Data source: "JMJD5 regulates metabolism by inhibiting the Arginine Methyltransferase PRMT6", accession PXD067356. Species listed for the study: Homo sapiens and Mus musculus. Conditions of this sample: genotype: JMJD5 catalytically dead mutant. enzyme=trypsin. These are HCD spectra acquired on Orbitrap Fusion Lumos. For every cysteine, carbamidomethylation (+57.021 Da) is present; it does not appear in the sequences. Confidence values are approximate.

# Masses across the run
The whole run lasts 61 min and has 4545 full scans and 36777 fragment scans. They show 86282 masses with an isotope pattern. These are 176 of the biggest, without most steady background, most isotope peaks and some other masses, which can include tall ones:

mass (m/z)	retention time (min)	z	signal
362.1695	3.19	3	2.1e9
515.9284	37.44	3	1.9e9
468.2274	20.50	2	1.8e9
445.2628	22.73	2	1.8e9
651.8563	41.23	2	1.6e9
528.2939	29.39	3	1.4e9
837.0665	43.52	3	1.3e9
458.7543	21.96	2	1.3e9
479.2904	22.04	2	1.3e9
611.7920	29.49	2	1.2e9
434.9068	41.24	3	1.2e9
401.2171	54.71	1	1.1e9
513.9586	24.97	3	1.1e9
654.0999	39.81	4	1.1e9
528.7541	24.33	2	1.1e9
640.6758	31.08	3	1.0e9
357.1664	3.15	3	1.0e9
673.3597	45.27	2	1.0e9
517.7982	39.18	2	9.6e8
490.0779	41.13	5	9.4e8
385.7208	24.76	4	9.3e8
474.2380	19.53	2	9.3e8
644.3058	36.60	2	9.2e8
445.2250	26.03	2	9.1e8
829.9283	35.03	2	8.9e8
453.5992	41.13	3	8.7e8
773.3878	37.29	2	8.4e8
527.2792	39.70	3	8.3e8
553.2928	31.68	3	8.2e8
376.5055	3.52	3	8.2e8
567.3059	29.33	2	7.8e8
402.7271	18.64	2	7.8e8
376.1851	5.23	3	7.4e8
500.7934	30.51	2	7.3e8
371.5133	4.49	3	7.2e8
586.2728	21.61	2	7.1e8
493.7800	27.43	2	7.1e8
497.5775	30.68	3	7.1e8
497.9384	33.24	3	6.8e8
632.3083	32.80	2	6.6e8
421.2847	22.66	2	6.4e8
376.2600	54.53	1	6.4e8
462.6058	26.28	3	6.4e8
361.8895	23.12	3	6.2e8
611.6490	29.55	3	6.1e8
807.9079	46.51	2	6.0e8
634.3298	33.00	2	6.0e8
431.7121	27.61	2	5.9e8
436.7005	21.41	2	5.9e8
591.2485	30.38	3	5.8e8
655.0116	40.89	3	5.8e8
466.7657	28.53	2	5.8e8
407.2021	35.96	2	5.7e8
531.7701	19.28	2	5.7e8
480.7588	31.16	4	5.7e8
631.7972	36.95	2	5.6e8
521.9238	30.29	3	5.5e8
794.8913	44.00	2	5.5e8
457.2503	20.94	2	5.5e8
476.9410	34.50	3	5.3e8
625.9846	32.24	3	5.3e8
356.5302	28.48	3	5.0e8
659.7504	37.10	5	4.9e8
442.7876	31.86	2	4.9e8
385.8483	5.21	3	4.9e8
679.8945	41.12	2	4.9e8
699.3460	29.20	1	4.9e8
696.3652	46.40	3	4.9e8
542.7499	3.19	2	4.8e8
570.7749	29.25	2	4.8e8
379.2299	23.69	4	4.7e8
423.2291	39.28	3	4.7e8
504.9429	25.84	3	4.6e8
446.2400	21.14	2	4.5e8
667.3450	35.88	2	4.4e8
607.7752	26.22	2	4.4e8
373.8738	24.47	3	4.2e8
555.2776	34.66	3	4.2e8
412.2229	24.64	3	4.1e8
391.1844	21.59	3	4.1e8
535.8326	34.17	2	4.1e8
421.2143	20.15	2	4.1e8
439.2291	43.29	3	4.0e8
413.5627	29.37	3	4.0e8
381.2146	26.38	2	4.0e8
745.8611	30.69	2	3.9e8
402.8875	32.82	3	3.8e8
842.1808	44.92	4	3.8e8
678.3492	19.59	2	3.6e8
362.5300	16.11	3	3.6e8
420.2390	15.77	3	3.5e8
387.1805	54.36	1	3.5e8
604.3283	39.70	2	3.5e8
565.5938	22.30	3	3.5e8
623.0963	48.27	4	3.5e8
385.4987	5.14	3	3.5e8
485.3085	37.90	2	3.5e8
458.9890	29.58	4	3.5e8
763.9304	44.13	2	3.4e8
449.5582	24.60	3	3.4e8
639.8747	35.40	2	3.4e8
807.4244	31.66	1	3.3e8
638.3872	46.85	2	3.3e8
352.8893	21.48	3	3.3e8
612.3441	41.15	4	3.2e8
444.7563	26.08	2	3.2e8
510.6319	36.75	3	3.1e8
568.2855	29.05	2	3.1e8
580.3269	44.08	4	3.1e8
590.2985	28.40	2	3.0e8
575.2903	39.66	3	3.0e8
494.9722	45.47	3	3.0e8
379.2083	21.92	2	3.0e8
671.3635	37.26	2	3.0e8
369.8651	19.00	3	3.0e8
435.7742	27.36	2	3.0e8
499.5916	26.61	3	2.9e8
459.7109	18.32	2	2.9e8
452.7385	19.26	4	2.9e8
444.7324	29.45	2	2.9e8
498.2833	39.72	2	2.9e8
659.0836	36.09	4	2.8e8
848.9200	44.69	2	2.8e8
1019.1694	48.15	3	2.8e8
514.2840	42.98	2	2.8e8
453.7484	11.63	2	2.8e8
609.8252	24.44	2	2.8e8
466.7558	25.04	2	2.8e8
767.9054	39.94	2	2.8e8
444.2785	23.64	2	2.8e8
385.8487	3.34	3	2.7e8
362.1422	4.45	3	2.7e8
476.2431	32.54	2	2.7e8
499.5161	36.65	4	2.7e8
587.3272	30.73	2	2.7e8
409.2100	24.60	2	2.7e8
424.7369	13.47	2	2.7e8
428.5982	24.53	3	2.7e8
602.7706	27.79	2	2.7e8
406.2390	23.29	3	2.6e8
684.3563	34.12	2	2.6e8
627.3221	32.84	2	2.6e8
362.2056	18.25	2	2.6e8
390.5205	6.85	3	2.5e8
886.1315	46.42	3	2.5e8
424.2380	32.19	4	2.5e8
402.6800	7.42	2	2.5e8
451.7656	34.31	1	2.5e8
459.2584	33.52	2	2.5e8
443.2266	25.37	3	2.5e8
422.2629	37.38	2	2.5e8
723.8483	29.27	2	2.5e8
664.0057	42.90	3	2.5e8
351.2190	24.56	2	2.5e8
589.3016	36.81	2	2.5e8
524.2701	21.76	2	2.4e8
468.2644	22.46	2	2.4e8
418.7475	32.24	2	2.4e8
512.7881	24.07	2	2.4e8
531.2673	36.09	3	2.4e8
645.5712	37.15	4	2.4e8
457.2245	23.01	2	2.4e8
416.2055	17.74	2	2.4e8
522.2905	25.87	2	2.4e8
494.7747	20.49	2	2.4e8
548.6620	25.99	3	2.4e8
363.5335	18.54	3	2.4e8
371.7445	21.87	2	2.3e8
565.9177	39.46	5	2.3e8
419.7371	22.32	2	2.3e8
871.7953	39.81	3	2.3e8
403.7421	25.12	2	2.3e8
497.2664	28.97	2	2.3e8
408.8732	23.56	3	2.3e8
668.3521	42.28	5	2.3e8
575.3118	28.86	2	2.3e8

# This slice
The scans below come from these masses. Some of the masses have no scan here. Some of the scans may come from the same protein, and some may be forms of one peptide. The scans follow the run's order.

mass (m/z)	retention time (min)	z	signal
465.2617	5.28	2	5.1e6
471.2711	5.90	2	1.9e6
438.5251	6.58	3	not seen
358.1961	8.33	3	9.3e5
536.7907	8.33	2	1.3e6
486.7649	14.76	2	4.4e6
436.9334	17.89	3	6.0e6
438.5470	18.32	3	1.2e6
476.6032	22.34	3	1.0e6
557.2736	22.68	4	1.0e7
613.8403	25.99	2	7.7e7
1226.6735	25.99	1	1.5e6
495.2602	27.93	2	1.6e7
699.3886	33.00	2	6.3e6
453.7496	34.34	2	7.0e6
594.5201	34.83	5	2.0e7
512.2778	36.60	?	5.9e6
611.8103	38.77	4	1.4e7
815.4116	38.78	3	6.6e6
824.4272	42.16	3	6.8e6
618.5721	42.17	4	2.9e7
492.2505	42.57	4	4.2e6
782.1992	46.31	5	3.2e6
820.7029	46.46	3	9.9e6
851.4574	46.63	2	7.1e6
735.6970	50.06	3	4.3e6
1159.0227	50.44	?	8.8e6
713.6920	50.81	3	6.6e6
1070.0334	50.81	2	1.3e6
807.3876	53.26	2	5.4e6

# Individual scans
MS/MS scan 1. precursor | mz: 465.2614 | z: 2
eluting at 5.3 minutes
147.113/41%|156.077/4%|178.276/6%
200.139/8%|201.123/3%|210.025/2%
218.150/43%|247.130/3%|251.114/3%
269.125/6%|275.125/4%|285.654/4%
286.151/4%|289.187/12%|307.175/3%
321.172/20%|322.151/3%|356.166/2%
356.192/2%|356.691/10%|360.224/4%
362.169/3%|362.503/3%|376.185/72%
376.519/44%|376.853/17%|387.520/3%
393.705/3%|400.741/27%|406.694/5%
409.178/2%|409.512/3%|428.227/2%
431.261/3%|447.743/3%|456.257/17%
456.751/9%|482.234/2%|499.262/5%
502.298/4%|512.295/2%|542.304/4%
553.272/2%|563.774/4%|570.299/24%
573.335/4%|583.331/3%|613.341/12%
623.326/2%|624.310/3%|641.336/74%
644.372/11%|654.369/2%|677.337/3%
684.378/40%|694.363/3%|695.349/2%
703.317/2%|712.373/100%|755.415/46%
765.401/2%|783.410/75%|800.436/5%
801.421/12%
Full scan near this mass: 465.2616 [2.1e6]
Interpreted peaks: y1 = 147.113, y2 = 218.150, y3 = 289.187, y4 = 360.224, y5 = 431.261, y6 = 502.298, y7 = 573.335, y8 = 644.372, y9^2 = 400.741, b2 = 286.151, b4 = 428.227, b5 = 499.262, b6 = 570.299, b6^2 = 285.654, b7 = 641.336, b7^2 = 321.172, b8 = 712.373, b8^2 = 356.691, b9 = 783.410, y2-H2O = 200.139, y2-NH3 = 201.123, b2-NH3 = 269.125, b5-NH3 = 482.234, b6-NH3 = 553.272, b7-H2O = 623.326, b7-NH3 = 624.310, b8-H2O = 694.363, b8-NH3 = 695.349, b9-H2O = 765.401, a6 = 542.304, a7 = 613.341, a8 = 684.378, a9 = 755.415, prec-H2O^2 = 456.257, prec-NH3^2 = 456.751
ID: ERAAAAAAAK (99%)

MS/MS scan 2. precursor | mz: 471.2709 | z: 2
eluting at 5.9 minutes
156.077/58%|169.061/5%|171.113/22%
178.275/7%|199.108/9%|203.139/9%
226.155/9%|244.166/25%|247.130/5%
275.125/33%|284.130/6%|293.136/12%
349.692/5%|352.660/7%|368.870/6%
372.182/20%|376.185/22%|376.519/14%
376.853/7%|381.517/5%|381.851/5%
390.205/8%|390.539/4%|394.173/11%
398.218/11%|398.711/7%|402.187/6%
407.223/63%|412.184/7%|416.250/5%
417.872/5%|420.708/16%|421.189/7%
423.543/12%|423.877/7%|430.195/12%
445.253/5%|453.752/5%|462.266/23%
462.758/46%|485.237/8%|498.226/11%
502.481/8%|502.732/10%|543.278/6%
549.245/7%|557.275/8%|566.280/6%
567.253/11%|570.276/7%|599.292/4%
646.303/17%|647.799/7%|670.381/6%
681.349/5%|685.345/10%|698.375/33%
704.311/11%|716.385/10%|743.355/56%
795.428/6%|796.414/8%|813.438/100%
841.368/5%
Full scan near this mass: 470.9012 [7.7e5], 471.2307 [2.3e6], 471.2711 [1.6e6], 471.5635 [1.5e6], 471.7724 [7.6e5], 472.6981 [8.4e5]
Interpreted peaks: y2 = 244.166, y6 = 716.385, y7 = 813.438, y7^2 = 407.223, b2 = 226.155, b6 = 698.375, b6^2 = 349.692, b7 = 795.428, b7^2 = 398.218, y7-NH3 = 796.414, y7-NH3^2 = 398.711, b6-NH3 = 681.349, a6 = 670.381, prec-H2O^2 = 462.266, prec-NH3^2 = 462.758
ID: KPQRGMPK (95%)

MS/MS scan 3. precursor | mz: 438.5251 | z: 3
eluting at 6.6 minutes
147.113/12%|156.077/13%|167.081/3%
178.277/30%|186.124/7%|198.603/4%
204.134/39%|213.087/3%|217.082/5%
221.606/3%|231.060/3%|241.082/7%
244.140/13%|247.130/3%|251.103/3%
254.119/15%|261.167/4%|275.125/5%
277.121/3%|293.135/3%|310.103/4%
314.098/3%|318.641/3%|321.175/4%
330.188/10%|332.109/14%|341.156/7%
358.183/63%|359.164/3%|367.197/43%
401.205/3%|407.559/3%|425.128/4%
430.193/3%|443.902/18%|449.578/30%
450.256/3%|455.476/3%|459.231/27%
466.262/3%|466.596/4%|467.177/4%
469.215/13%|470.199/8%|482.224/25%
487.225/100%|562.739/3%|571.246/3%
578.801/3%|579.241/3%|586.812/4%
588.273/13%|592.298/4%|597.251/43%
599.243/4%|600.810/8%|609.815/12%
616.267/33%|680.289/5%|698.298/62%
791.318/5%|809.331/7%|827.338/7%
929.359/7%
Interpreted peaks: y1 = 147.113, y2 = 204.134, y3 = 367.197, y4 = 482.224, y5 = 597.251, y6 = 698.298, y7 = 827.338, b2 = 244.140, b3 = 358.183, b4 = 487.225, b5 = 616.267, b6^2 = 359.164, y2-H2O = 186.124, y6-H2O = 680.289, y7-H2O = 809.331, b3-NH3 = 341.156, b4-H2O = 469.215, b4-NH3 = 470.199, b5-NH3 = 599.243, b8-H2O = 929.359, a3 = 330.188, a4 = 459.231, a5 = 588.273, TD internal = 217.082, DD internal = 231.060, TDD-H2O internal = 314.098, TDD internal = 332.109
ID: RSNEETDDYGK (99%)

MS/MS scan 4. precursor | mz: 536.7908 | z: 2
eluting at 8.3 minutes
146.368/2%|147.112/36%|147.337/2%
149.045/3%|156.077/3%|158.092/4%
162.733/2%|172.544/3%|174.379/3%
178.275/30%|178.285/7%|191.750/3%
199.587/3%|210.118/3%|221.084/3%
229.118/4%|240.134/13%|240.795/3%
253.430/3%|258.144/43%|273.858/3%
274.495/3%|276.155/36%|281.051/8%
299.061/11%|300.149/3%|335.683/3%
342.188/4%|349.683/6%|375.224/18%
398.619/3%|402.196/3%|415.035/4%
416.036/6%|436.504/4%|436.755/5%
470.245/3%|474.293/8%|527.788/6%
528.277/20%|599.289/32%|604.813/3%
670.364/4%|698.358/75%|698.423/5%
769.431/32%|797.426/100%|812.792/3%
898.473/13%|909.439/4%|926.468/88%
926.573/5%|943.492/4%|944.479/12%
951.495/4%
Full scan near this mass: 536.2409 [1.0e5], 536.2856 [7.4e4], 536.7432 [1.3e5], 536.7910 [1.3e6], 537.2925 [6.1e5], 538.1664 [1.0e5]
Interpreted peaks: y1 = 147.112, y2 = 276.155, y3 = 375.224, y4 = 474.293, b3 = 342.188, b4 = 470.245, b5 = 599.289, b5^2 = 300.149, b6 = 698.358, b6^2 = 349.683, b7 = 797.426, b8 = 926.468, y2-H2O = 258.144, b8-NH3 = 909.439, a2 = 158.092, a6 = 670.364, a7 = 769.431, a8 = 898.473, prec-H2O^2 = 527.788, prec-NH3^2 = 528.277, EV internal = 229.118
ID: NARQEVVEK (99%)

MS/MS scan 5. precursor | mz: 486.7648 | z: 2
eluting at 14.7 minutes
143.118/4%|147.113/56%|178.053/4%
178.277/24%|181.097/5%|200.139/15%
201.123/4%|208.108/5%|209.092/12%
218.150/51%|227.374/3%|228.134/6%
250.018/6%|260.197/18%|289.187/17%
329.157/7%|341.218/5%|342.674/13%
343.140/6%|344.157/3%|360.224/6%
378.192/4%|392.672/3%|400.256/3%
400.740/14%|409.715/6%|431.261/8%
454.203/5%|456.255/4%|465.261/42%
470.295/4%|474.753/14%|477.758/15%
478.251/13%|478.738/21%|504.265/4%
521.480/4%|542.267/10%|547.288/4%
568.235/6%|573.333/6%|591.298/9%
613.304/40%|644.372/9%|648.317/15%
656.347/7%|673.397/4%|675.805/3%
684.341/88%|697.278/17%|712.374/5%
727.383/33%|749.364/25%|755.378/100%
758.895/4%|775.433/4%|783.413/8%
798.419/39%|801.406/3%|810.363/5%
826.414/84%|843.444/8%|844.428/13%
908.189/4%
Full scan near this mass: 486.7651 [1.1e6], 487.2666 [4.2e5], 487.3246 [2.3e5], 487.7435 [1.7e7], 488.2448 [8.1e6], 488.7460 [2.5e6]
Interpreted peaks: nothing assigned
ID: no reliable match

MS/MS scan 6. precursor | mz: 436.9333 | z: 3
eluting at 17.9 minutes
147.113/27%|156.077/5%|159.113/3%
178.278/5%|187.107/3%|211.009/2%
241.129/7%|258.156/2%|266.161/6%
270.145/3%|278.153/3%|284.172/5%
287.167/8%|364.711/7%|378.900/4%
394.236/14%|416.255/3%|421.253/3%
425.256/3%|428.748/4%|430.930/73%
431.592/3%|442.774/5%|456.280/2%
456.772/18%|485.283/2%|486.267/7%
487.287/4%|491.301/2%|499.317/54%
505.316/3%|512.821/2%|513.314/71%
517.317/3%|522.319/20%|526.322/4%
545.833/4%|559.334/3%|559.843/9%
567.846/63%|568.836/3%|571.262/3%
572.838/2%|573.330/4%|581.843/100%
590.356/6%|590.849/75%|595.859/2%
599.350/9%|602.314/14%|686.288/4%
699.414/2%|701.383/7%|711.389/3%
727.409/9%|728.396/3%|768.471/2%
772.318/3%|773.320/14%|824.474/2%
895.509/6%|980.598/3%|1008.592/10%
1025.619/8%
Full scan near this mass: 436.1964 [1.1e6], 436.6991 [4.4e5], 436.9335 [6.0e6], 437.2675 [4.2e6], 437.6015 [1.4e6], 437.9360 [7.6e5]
Interpreted peaks: y1 = 147.113, y2 = 284.172, y9^2 = 526.322, b2 = 258.156, b4 = 485.283, b6^2 = 364.711, b7^2 = 421.253, b8^2 = 456.772, b9 = 1025.619, b9^2 = 513.314, b10^2 = 581.843, y2-H2O = 266.161, y9-H2O^2 = 517.317, y10-NH3^2 = 595.859, b2-NH3 = 241.129, b6-NH3 = 711.389, b7-NH3 = 824.474, b8-NH3 = 895.509, b9-NH3 = 1008.592, b10-H2O^2 = 572.838, b10-NH3^2 = 573.330, prec-H2O^3 = 430.930
ID: TRVQSRLALHK (99%)

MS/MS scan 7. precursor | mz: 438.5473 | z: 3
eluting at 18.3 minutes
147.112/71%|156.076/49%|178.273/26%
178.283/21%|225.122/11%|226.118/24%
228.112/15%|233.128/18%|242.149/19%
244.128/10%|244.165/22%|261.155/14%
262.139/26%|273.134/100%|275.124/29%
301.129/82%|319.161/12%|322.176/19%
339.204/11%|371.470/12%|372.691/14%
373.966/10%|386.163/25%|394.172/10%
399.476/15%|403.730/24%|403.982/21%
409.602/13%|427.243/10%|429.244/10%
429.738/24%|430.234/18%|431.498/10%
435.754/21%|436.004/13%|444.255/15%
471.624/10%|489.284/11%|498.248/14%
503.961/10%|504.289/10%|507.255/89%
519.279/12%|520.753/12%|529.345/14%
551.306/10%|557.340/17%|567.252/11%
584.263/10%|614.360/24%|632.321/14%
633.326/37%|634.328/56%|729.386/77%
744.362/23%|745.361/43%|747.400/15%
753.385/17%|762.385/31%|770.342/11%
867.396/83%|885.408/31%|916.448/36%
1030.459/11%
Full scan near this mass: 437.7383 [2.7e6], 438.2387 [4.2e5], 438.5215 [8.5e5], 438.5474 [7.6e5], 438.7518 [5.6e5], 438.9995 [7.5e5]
Interpreted peaks: y1 = 147.112, y2 = 262.139, y6 = 753.385, y7 = 916.448, y8^2 = 507.255, b2 = 301.129, b9^2 = 584.263, y2-H2O = 244.128, y8-H2O^2 = 498.248, a2 = 273.134
ID: HYPYYRTADK (99%)
Likely interfering peptide: RSLSLGDK, 2+, precursor 438.25. Ions: y3 = 319.161, b4 = 444.255, y5 = 519.279, b5 = 557.340, b6 = 614.360, b7 = 729.386

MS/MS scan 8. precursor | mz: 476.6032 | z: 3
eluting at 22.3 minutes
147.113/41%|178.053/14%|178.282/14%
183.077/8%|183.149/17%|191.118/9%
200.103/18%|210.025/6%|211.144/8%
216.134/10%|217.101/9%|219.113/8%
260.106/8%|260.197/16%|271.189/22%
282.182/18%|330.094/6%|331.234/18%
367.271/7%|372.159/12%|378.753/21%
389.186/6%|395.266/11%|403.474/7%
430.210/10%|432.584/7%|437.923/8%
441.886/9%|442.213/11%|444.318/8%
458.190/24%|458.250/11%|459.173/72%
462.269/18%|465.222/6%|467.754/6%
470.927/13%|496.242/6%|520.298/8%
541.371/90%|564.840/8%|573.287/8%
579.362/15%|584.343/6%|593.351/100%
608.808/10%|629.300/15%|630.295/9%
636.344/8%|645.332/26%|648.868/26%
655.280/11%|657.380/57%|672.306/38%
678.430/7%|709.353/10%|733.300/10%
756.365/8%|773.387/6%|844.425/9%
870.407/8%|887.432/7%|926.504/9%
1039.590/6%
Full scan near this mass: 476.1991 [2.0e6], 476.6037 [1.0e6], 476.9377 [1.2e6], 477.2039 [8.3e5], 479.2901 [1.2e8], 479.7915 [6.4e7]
Interpreted peaks: y1 = 147.113, y2 = 260.197, y3 = 331.234, y4 = 444.318, y5 = 541.371, y5^2 = 271.189, y7^2 = 378.753, y10^2 = 564.840, y11^2 = 593.351, y12^2 = 657.380, b6 = 672.306, b8 = 887.432, y11-H2O^2 = 584.343, y12-NH3^2 = 648.868, b6-NH3 = 655.280, b8-NH3 = 870.407, prec-NH3^3 = 470.927, PI-CO internal = 183.149, PI internal = 211.144, SK internal = 216.134, PIA internal = 282.182, PIAL internal = 395.266
ID: (carb)-AQGTRDSKPIALK (90%)

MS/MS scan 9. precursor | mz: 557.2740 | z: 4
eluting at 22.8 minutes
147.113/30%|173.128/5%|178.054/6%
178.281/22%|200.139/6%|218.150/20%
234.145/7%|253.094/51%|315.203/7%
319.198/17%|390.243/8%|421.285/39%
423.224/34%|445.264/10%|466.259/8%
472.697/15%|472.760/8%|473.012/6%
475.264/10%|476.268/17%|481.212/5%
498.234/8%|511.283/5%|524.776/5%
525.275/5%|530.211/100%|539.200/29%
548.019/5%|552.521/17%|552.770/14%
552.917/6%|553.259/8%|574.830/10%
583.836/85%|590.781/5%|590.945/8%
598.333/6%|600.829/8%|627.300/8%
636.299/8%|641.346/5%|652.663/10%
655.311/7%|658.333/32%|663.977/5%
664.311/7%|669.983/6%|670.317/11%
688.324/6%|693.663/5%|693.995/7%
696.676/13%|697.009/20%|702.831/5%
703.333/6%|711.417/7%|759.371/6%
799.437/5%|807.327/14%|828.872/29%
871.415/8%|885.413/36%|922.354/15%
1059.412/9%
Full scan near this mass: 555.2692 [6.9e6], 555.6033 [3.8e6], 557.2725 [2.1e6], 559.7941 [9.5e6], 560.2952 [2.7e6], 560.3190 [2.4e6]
Interpreted peaks: y1 = 147.113, y2 = 218.150, y3 = 319.198, y10^2 = 583.836, y11^2 = 641.346, y16^3 = 658.333, y17^3 = 696.676, b2 = 253.094, b7^2 = 472.697, b8 = 1059.412, b8^2 = 530.211, b13^2 = 828.872, b13^3 = 552.917, b14^2 = 885.413, b15^3 = 636.299, b16^3 = 669.983, b17^3 = 693.663, y2-H2O = 200.139, y10-H2O^2 = 574.830, prec-H2O^4 = 552.521, prec-NH3^4 = 552.770, b16^3 13C = 670.317, b17^3 13C = 693.995, y17^3 13C = 697.009
ID: HDQREYDDQRALEIHTAK at M+1 (99%)

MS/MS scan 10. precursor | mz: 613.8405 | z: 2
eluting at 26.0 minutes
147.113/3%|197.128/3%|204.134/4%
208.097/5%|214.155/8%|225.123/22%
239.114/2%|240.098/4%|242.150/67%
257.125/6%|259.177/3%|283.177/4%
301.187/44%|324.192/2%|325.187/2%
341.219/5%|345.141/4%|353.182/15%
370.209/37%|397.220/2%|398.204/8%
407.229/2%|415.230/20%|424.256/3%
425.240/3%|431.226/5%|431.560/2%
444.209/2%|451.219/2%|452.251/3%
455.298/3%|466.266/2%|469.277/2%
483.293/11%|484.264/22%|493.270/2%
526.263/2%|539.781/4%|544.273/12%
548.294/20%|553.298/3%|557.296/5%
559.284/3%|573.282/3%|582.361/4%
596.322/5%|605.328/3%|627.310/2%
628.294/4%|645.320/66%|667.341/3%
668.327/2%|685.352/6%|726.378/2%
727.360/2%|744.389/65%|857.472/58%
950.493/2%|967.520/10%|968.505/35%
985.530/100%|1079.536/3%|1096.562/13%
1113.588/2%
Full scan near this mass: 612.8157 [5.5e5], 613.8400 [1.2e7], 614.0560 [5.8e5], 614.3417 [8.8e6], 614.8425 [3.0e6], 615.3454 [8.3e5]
Interpreted peaks: y1 = 147.113, y2 = 204.134, y3 = 301.187, y4 = 415.230, y5 = 544.273, y6 = 645.320, y7 = 744.389, y8 = 857.472, y9 = 985.530, y9^2 = 493.270, y10 = 1113.588, y10^2 = 557.296, b2 = 242.150, b3 = 370.209, b4 = 483.293, b5 = 582.361, y3-H2O = 283.177, y4-H2O = 397.220, y4-NH3 = 398.204, y5-H2O = 526.263, y6-H2O = 627.310, y6-NH3 = 628.294, y7-H2O = 726.378, y7-NH3 = 727.360, y9-H2O = 967.520, y9-NH3 = 968.505, y9-H2O^2 = 484.264, y10-NH3 = 1096.562, y10-H2O^2 = 548.294, b2-NH3 = 225.123, b3-NH3 = 353.182, b4-NH3 = 466.266, a2 = 214.155, a4 = 455.298, prec-NH3^2 = 605.328, QQ internal = 257.125, QLV internal = 341.219, TEN internal = 345.141, VTEN internal = 444.209, QQLV internal = 469.277
ID: LQQLVTENPGK (99%)

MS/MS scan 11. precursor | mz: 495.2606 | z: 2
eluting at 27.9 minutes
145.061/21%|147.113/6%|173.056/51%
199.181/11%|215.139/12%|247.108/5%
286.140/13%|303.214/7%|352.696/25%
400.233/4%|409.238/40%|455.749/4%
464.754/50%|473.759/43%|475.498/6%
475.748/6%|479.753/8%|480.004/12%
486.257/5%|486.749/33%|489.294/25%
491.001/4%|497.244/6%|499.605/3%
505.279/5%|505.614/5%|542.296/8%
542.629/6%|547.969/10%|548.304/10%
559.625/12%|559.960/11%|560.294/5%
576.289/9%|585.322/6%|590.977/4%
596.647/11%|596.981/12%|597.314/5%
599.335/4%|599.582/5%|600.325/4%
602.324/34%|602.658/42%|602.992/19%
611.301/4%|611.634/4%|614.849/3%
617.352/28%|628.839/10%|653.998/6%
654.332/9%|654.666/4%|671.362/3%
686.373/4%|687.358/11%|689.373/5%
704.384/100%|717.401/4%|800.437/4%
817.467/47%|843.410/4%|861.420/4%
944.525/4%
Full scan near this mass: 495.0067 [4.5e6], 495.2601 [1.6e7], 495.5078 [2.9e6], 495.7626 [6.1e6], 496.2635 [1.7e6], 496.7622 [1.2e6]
Interpreted peaks: y1 = 147.113, y2 = 303.214, y3 = 489.294, y4 = 617.352, y5 = 704.384, y5^2 = 352.696, y6 = 817.467, y6^2 = 409.238, b1 = 173.056, b2 = 286.140, b6 = 843.410, y4-NH3 = 600.325, y5-H2O = 686.373, y5-NH3 = 687.358, y6-NH3 = 800.437, y6-H2O^2 = 400.233, a1 = 145.061, prec-H2O^2 = 486.257, prec-NH3^2 = 486.749
ID: (carb)-ELSQWRK (90%)

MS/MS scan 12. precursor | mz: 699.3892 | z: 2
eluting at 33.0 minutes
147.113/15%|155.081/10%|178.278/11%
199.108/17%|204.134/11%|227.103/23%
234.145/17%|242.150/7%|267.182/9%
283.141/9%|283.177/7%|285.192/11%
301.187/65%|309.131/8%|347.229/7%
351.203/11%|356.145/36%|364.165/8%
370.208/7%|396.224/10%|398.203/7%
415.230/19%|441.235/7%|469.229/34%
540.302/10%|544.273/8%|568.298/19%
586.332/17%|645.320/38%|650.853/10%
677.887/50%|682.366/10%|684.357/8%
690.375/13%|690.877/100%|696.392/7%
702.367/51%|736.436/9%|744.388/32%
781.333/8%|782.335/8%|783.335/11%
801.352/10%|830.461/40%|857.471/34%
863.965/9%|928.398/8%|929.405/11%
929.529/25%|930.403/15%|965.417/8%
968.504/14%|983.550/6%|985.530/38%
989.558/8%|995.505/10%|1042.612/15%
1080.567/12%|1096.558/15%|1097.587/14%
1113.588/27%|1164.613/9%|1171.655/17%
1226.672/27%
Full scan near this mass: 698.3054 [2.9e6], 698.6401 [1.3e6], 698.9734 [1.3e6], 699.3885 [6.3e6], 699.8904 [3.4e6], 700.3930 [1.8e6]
Against scan 10, this peptide measures about 171.10 Da heavier. The peaks in common include that scan's y3, y4, y5, y6, y7, y8, y9 and y10.
Interpreted peaks: y1 = 147.113, y2 = 204.134, y3 = 301.187, y4 = 415.230, y5 = 544.273, y6 = 645.320, y7 = 744.388, y8 = 857.471, y9 = 985.530, y10 = 1113.588, y11 = 1226.672, b2 = 285.192, b8 = 983.550, b9 = 1097.587, y3-H2O = 283.177, y4-NH3 = 398.203, y9-NH3 = 968.504, y10-NH3 = 1096.558, b2-H2O = 267.182, b3-NH3 = 396.224, b6-NH3 = 736.436, b9-NH3 = 1080.567, prec-NH3^2 = 690.877, PG internal = 155.081, LQ internal = 242.150, LQQ internal = 370.208
ID: (carb)-KLQQLVTENPGK (90%)

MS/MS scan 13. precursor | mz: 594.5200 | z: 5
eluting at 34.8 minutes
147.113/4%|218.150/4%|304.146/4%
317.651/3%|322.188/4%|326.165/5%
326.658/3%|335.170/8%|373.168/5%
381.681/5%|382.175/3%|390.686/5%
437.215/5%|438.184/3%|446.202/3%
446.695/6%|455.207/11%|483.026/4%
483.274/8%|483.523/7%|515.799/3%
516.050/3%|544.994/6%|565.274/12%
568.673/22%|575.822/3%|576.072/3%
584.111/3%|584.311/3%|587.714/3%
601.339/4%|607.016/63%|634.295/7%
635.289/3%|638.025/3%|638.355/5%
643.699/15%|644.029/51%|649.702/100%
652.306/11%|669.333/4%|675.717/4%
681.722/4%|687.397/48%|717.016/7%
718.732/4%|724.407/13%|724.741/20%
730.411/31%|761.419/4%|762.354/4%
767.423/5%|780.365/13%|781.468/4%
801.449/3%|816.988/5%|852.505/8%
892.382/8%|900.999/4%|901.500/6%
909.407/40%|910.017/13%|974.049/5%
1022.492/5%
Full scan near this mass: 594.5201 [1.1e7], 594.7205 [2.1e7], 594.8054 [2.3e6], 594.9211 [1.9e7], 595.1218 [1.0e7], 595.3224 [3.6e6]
Interpreted peaks: y1 = 147.113, y2 = 218.150, y13^2 = 781.468, y14^2 = 816.988, y14^3 = 544.994, y15^2 = 852.505, y15^3 = 568.673, y16^2 = 910.017, y16^3 = 607.016, y17^2 = 974.049, y17^3 = 649.702, y18^3 = 687.397, y19^3 = 730.411, b3 = 322.188, b4 = 437.215, b5 = 565.274, b6 = 652.306, b6^2 = 326.658, b7 = 780.365, b7^2 = 390.686, b8 = 909.407, b8^2 = 455.207, b9 = 1022.492, y16-NH3^2 = 901.500, b6-H2O = 634.295, b6-H2O^2 = 317.651, b7-H2O = 762.354, b7-H2O^2 = 381.681, b7-NH3^2 = 382.175, b8-NH3 = 892.382, b8-H2O^2 = 446.202, b8-NH3^2 = 446.695
ID: ALHDQSQELQDAAGHRQLLLRELQAK (99%)

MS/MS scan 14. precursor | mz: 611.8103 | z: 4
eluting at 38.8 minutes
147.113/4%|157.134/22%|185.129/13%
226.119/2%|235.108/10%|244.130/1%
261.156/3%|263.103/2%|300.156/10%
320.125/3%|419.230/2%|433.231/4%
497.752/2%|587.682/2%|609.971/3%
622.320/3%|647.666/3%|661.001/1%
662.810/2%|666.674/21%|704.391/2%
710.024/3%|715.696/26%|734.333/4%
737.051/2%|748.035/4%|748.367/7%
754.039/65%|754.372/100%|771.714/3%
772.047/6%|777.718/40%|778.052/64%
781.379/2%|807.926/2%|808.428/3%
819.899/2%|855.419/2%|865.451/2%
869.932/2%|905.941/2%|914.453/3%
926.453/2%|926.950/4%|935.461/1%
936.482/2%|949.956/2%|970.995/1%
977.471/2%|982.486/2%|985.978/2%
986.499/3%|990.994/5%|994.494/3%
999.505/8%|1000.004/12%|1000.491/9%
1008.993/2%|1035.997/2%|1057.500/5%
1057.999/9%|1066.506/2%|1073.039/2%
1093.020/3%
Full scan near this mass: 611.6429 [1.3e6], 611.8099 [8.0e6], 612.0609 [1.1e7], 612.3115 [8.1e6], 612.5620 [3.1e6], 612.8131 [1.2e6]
Interpreted peaks: y1 = 147.113, y2 = 261.156, y5 = 622.320, y7 = 865.451, y7^2 = 433.231, y8 = 994.494, y8^2 = 497.752, y11^2 = 662.810, y15^2 = 914.453, y15^3 = 609.971, y16^2 = 970.995, y16^3 = 647.666, y17^2 = 999.505, y17^3 = 666.674, y18^2 = 1073.039, y18^3 = 715.696, y19^3 = 754.039, y20^3 = 777.718, b2 = 185.129, b3 = 300.156, y2-NH3 = 244.130, y8-NH3 = 977.471, y14-H2O^2 = 869.932, y15-NH3^2 = 905.941, y17-NH3^2 = 990.994, b14-H2O^2 = 781.379, a2 = 157.134, DF-CO internal = 235.108, DF internal = 263.103, DFG internal = 320.125, y19^3 13C = 754.372, y20^3 13C = 778.052, y17^2 13C = 1000.004
ID: LADFGLARLYNSEESRPYTNK (99%)

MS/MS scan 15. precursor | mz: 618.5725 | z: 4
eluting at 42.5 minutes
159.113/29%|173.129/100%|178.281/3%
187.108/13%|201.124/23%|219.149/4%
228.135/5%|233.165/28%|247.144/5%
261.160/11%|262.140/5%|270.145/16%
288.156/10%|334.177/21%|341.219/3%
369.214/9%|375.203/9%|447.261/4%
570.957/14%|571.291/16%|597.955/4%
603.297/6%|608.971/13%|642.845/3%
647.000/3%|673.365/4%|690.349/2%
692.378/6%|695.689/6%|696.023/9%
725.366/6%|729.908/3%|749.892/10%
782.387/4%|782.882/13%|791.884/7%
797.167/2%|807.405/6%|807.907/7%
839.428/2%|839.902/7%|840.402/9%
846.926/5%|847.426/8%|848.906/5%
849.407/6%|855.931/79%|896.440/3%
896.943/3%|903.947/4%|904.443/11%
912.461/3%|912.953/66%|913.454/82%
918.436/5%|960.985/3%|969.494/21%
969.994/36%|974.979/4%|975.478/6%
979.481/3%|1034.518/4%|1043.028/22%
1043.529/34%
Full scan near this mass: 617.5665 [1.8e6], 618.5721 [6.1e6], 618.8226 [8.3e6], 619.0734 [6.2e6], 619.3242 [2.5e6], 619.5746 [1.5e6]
Interpreted peaks: y2 = 262.140, y10^2 = 642.845, y11^2 = 692.378, y12^2 = 749.892, y13^2 = 807.405, y14^2 = 855.931, y14^3 = 570.957, y15^2 = 912.953, y15^3 = 608.971, y16^2 = 969.494, y17^2 = 1043.028, y17^3 = 695.689, b2 = 201.124, b3 = 288.156, y7-H2O = 912.461, y14-H2O^2 = 846.926, y14-NH3^2 = 847.426, y15-H2O^2 = 903.947, y16-NH3^2 = 960.985, y17-NH3^2 = 1034.518, b3-H2O = 270.145, b4-H2O = 369.214, a2 = 173.129, SV-CO internal = 159.113, SV internal = 187.108, VF-CO internal = 219.149, IN internal = 228.135, FI-CO internal = 233.165, VF internal = 247.144, FI internal = 261.160, SVF internal = 334.177, FIN internal = 375.203, ISVF internal = 447.261, y14^3 13C = 571.291, y17^3 13C = 696.023, y13^2 13C = 807.907, y15^2 13C = 913.454, y16^2 13C = 969.994, y17^2 13C = 1043.529
ID: SISVFINPDDVTRPHFRIDDK (99%)

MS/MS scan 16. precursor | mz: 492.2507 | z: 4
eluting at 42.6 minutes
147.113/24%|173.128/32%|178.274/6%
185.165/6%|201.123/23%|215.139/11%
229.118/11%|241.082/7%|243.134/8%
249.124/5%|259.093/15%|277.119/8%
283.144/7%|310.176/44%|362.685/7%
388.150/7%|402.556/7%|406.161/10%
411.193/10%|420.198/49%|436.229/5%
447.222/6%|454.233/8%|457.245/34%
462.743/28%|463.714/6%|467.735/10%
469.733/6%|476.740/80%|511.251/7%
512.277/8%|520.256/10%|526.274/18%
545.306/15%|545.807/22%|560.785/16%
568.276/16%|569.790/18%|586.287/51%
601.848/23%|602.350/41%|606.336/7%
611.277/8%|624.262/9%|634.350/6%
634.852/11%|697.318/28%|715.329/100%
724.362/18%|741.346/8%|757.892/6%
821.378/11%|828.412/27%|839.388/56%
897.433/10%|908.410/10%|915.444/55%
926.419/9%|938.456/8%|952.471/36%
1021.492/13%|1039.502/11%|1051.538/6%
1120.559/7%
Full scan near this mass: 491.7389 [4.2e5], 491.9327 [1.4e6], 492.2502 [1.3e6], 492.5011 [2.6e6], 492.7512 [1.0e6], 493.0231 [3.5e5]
Interpreted peaks: y1 = 147.113, y2 = 310.176, y3 = 457.245, y4 = 586.287, y5 = 715.329, y6 = 828.412, y7 = 915.444, b5 = 611.277, b6 = 724.362, b6^2 = 362.685, b7 = 839.388, b7^2 = 420.198, b8 = 952.471, b8^2 = 476.740, b9 = 1051.538, b9^2 = 526.274, b10^2 = 569.790, y4-H2O = 568.276, y5-H2O = 697.318, y7-H2O = 897.433, b7-H2O = 821.378, b7-H2O^2 = 411.193, b8-H2O^2 = 467.735, b10-H2O = 1120.559, b10-H2O^2 = 560.785, SL-CO internal = 173.128, SL internal = 201.123, EI-CO internal = 215.139, ID internal = 229.118, EE-H2O internal = 241.082, EI internal = 243.134, EF-CO internal = 249.124, EE internal = 259.093, EF internal = 277.119, EEF-H2O internal = 388.150, EEF internal = 406.161
ID: SKHEEIDLVSLEEFYK (99%)

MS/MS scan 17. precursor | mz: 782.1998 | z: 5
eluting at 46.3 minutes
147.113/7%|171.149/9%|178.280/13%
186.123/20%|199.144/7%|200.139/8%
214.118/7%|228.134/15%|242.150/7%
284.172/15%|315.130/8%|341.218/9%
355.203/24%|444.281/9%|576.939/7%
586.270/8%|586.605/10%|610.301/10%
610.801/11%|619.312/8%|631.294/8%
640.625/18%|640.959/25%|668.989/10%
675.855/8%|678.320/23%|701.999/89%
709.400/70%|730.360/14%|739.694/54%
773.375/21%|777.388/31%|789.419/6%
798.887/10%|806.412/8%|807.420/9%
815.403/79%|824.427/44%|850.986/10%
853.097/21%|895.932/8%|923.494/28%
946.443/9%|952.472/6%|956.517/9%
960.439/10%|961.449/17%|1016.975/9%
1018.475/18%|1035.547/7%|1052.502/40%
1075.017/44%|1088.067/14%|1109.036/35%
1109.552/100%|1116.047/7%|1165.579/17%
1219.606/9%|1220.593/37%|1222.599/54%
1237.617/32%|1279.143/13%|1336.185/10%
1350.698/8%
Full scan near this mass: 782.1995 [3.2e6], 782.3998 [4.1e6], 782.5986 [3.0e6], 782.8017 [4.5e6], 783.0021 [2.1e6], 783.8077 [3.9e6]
Interpreted peaks: y1 = 147.113, y2 = 284.172, y6 = 709.400, y6^2 = 355.203, y7 = 824.427, y8 = 923.494, y10 = 1109.552, y11 = 1237.617, y11^2 = 619.312, y12 = 1350.698, y12^2 = 675.855, y14^2 = 789.419, b2 = 214.118, b13^2 = 730.360, b14^2 = 798.887, b15^3 = 586.270, b16^3 = 640.625, b17^2 = 1016.975, b17^3 = 678.320, b18^2 = 1052.502, b18^3 = 701.999, b19^2 = 1109.036, b19^3 = 739.694, b20^2 = 1165.579, b20^3 = 777.388, b21^2 = 1222.599, b21^3 = 815.403, b22^2 = 1279.143, b22^3 = 853.097, y7-H2O = 806.412, y11-H2O = 1219.606, y11-NH3 = 1220.593, y11-H2O^2 = 610.301, y11-NH3^2 = 610.801, a2 = 186.123, LN-CO internal = 200.139, LN internal = 228.134, IQ internal = 242.150, QGE internal = 315.130, ILN internal = 341.218, b15^3 13C = 586.605, b16^3 13C = 640.959
ID: NVMVSTGRDRQTNHCYIAILNIIQGEVDPTQVHK (99%)

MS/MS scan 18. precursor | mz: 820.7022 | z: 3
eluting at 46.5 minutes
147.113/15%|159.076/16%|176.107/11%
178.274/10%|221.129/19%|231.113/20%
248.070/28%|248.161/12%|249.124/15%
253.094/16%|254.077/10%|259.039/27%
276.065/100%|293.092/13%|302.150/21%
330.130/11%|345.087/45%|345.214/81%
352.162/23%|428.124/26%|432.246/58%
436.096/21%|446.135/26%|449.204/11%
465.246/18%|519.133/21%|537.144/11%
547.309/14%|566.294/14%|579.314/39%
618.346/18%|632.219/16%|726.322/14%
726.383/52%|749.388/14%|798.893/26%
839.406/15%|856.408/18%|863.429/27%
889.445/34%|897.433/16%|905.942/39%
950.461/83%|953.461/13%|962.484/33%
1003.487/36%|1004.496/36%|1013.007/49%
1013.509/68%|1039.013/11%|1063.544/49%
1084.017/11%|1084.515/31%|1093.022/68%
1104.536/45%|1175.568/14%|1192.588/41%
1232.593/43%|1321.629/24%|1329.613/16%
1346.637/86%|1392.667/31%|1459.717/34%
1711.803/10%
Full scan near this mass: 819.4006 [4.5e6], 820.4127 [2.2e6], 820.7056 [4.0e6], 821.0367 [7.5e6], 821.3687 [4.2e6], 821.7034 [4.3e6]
Interpreted peaks: y1 = 147.113, y2 = 248.161, y3 = 345.214, y4 = 432.246, y5 = 579.314, y6 = 726.383, y7 = 889.445, y8 = 1003.487, y9 = 1104.536, y10 = 1175.568, y11 = 1232.593, y12 = 1346.637, y13 = 1459.717, y14^2 = 798.893, y15 = 1711.803, y15^2 = 856.408, y16^2 = 905.942, y17^2 = 962.484, y18^2 = 1013.007, y19^2 = 1093.022, b2 = 276.065, b3 = 436.096, b4 = 537.144, y12-NH3 = 1329.613, y16-NH3^2 = 897.433, y18-NH3^2 = 1004.496, y19-H2O^2 = 1084.017, y19-NH3^2 = 1084.515, b4-H2O = 519.133, b5-H2O = 632.219, a2 = 248.070, DH internal = 253.094, VDH internal = 352.162, IVDH internal = 465.246, y18^2 13C = 1013.509
ID: DCCTIVDHINGATNYFFSPTK (99%)

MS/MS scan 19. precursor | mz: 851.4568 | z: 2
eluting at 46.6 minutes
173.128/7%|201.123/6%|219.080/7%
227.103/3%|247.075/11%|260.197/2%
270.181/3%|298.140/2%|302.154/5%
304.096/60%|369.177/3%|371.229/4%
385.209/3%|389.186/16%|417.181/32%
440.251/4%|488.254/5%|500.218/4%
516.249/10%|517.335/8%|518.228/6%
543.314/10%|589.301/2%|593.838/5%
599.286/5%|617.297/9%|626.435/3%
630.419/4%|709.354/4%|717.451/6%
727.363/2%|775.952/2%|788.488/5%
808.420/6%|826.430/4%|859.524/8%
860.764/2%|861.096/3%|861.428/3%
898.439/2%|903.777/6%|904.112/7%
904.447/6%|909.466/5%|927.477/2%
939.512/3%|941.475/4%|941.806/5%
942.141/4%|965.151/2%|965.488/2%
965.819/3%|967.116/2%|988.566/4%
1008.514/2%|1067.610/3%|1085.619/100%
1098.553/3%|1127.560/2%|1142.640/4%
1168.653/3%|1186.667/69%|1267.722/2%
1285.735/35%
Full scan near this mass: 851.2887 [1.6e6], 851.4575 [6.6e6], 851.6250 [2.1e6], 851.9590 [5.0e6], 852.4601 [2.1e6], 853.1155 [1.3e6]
Interpreted peaks: y2 = 260.197, y5 = 517.335, y6 = 630.419, y7 = 717.451, y8 = 788.488, y9 = 859.524, y10 = 988.566, y11 = 1085.619, y11^2 = 543.314, y12 = 1186.667, y12^2 = 593.838, y13 = 1285.735, b2 = 247.075, b3 = 304.096, b4 = 417.181, b5 = 516.249, b6 = 617.297, y11-H2O = 1067.610, y12-H2O = 1168.653, y13-H2O = 1267.722, b6-H2O = 599.286, a2 = 219.080, a4 = 389.186, a5 = 488.254, a6 = 589.301, VT-CO internal = 173.128, VT internal = 201.123, PE internal = 227.103, GLV internal = 270.181, PEA internal = 298.140, MGL internal = 302.154, PEAA internal = 369.177, GLVT internal = 371.229
ID: DMGLVTPEAASLGTVIK (99%)

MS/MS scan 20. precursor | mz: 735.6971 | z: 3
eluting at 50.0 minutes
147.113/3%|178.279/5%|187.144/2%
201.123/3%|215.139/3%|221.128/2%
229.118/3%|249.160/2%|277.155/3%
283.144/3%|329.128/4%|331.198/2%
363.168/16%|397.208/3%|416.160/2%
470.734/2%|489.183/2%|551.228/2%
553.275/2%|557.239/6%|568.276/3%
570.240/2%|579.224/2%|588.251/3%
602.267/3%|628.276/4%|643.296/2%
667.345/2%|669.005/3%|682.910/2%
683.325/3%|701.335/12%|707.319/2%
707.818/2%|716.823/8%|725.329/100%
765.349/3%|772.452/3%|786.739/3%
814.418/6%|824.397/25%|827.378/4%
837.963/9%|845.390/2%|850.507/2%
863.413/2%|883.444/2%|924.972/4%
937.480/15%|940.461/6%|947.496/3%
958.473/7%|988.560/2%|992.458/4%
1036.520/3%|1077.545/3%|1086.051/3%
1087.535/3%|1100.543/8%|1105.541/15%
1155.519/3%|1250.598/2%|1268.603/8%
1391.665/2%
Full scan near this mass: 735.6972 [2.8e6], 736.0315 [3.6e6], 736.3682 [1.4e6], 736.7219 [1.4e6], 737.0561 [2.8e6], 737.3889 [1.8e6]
Interpreted peaks: y1 = 147.113, y3 = 397.208, y4 = 557.239, y5 = 628.276, y6 = 725.329, y6^2 = 363.168, y7 = 824.397, y8 = 937.480, y9 = 1100.543, y12 = 1391.665, b2 = 215.139, b5 = 602.267, b6 = 701.335, b7 = 814.418, b9 = 958.473, b10 = 1105.541, b11 = 1268.603, y6-H2O = 707.319, b6-H2O = 683.325, b8-H2O = 883.444, b9-H2O = 940.461, b10-H2O = 1087.535, b11-H2O = 1250.598, a2 = 187.144, a10 = 1077.545, IS internal = 201.123, EV internal = 229.118, YL-CO internal = 249.160, YL internal = 277.155, PAC internal = 329.128, PACS internal = 416.160, TEEE internal = 489.183, PACSY internal = 579.224
ID: ITEEEVISGFYLVPACSYK (99%)

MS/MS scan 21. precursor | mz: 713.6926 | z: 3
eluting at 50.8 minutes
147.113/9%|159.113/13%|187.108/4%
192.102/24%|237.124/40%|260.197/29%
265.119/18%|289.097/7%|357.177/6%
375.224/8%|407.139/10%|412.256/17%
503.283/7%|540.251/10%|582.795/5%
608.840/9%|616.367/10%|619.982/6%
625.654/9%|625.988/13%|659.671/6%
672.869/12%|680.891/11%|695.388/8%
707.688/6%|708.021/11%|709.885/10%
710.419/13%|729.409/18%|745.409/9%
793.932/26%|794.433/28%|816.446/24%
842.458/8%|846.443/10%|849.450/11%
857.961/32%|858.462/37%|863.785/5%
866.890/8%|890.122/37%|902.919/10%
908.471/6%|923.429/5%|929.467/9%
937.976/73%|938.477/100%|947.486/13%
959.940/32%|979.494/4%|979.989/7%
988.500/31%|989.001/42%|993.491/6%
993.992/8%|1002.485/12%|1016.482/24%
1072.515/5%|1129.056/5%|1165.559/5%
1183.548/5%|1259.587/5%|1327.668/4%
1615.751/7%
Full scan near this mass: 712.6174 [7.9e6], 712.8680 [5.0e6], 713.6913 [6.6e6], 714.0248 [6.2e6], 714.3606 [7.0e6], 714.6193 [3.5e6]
Interpreted peaks: y1 = 147.113, y2 = 260.197, y3 = 375.224, y4 = 503.283, y5 = 616.367, y6 = 745.409, y7 = 816.446, y8 = 947.486, y10^2 = 608.840, y11^2 = 672.869, y12^2 = 729.409, y13^2 = 793.932, y14^2 = 857.961, y15^2 = 937.976, y15^3 = 625.654, y16^2 = 988.500, b2 = 265.119, b8^2 = 540.251, y14-NH3^2 = 849.450, y16-H2O^2 = 979.494, y16-NH3^2 = 979.989, b3-H2O = 407.139, a2 = 237.124, prec-H2O^3 = 707.688, prec-NH3^3 = 708.021, CQ internal = 289.097, IQD internal = 357.177, y15^3 13C = 625.988, y13^2 13C = 794.433, y14^2 13C = 858.462, y15^2 13C = 938.477, y16^2 13C = 989.001
ID: YTCQELQRLMAEIQDLK (99%)

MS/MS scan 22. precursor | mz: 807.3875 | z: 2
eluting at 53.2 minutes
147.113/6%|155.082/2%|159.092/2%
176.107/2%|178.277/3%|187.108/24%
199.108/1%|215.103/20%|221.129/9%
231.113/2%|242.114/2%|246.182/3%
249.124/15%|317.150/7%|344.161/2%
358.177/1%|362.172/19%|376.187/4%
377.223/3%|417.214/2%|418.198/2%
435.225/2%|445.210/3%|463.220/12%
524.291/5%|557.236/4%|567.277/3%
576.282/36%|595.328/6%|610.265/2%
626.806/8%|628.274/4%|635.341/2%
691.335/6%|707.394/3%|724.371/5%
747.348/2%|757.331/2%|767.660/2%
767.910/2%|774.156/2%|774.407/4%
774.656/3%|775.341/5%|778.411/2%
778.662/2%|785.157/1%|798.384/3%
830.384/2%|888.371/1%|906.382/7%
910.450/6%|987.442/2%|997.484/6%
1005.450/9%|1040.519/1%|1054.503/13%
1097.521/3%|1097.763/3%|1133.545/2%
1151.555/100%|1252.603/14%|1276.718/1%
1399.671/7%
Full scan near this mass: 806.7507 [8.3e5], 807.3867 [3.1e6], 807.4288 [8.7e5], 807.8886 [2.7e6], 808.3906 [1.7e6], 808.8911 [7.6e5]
Interpreted peaks: y1 = 147.113, y2 = 246.182, y3 = 377.223, y4 = 524.291, y5 = 595.328, y6 = 724.371, y7 = 910.450, y8 = 997.484, y9 = 1054.503, y10 = 1151.555, y10^2 = 576.282, y11 = 1252.603, y11^2 = 626.806, y12 = 1399.671, b2 = 215.103, b3 = 362.172, b4 = 463.220, y10-H2O = 1133.545, y10-H2O^2 = 567.277, y12-H2O^2 = 691.335, b3-H2O = 344.161, b4-H2O = 445.210, a2 = 187.108, a4 = 435.225, prec-H2O^2 = 798.384, PG internal = 155.082, TP internal = 199.108, FT-CO internal = 221.129, FT-H2O internal = 231.113, PGS internal = 242.114, FT internal = 249.124, PGSWE internal = 557.236, PGSWEA internal = 628.274, imm W = 159.092
ID: DVFTPGSWEAFMVK (99%)

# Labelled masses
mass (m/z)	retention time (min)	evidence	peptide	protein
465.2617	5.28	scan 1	ERAAAAAAAK	CDK12
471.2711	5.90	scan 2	KPQRGMPK	MB21D2
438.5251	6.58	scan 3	RSNEETDDYGK	CDK12
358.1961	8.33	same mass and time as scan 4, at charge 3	NARQEVVEK	NUF2
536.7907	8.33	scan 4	NARQEVVEK	NUF2
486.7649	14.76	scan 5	unknown	-
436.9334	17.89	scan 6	TRVQSRLALHK	THOC5
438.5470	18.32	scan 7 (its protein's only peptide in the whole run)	HYPYYRTADK	FOXK1 (rests on one peptide)
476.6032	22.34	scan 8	(carb)-AQGTRDSKPIALK	CDK12
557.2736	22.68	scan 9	HDQREYDDQRALEIHTAK at M+1	MB21D2
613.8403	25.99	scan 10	LQQLVTENPGK	MB21D2
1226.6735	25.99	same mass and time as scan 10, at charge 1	LQQLVTENPGK	MB21D2
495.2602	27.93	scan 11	(carb)-ELSQWRK	TFIP11
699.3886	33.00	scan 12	(carb)-KLQQLVTENPGK	MB21D2
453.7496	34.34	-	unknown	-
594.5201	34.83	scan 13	ALHDQSQELQDAAGHRQLLLRELQAK	HAUS5
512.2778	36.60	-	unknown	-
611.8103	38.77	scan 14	LADFGLARLYNSEESRPYTNK	CDK12
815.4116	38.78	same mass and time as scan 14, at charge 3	LADFGLARLYNSEESRPYTNK	CDK12
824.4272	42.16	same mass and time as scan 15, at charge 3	SISVFINPDDVTRPHFRIDDK	MB21D2
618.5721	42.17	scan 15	SISVFINPDDVTRPHFRIDDK	MB21D2
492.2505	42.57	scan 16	SKHEEIDLVSLEEFYK	THOC5
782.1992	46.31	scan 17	NVMVSTGRDRQTNHCYIAILNIIQGEVDPTQVHK	TUBG1 (or a close relative)
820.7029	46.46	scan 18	DCCTIVDHINGATNYFFSPTK	MB21D2
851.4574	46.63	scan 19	DMGLVTPEAASLGTVIK	CDK12
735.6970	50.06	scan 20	ITEEEVISGFYLVPACSYK	MB21D2
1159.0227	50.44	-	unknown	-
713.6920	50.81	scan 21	YTCQELQRLMAEIQDLK	THOC5
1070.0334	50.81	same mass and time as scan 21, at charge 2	YTCQELQRLMAEIQDLK	THOC5
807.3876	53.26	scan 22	DVFTPGSWEAFMVK	TFIP11

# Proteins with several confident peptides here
- Scans 1, 3, 8, 14 and 19: 5 peptides of Cyclin-dependent kinase 12 (CDK12, Q9NYV4). These scans cover residues 52-68, 153-163, 405-414, 497-509 and 875-895 of its 1490 residues.
- Scans 2, 9, 10, 12, 15, 18 and 20: 7 peptides of Nucleotidyltransferase MB21D2 (MB21D2, Q8IYB1). These scans cover residues 46-63, 163-183, 202-209, 262-280 and 457-489 of its 491 residues.
- Scans 6, 16 and 21: 3 peptides of THO complex subunit 5 (THOC5, Q13769). These scans cover residues 57-73, 152-167 and 481-491 of its 683 residues.
- Scans 11 and 22: 2 peptides of Tuftelin-interacting protein 11 (TFIP11, Q9UBB9). These scans cover residues 221-227 and 597-610 of its 837 residues.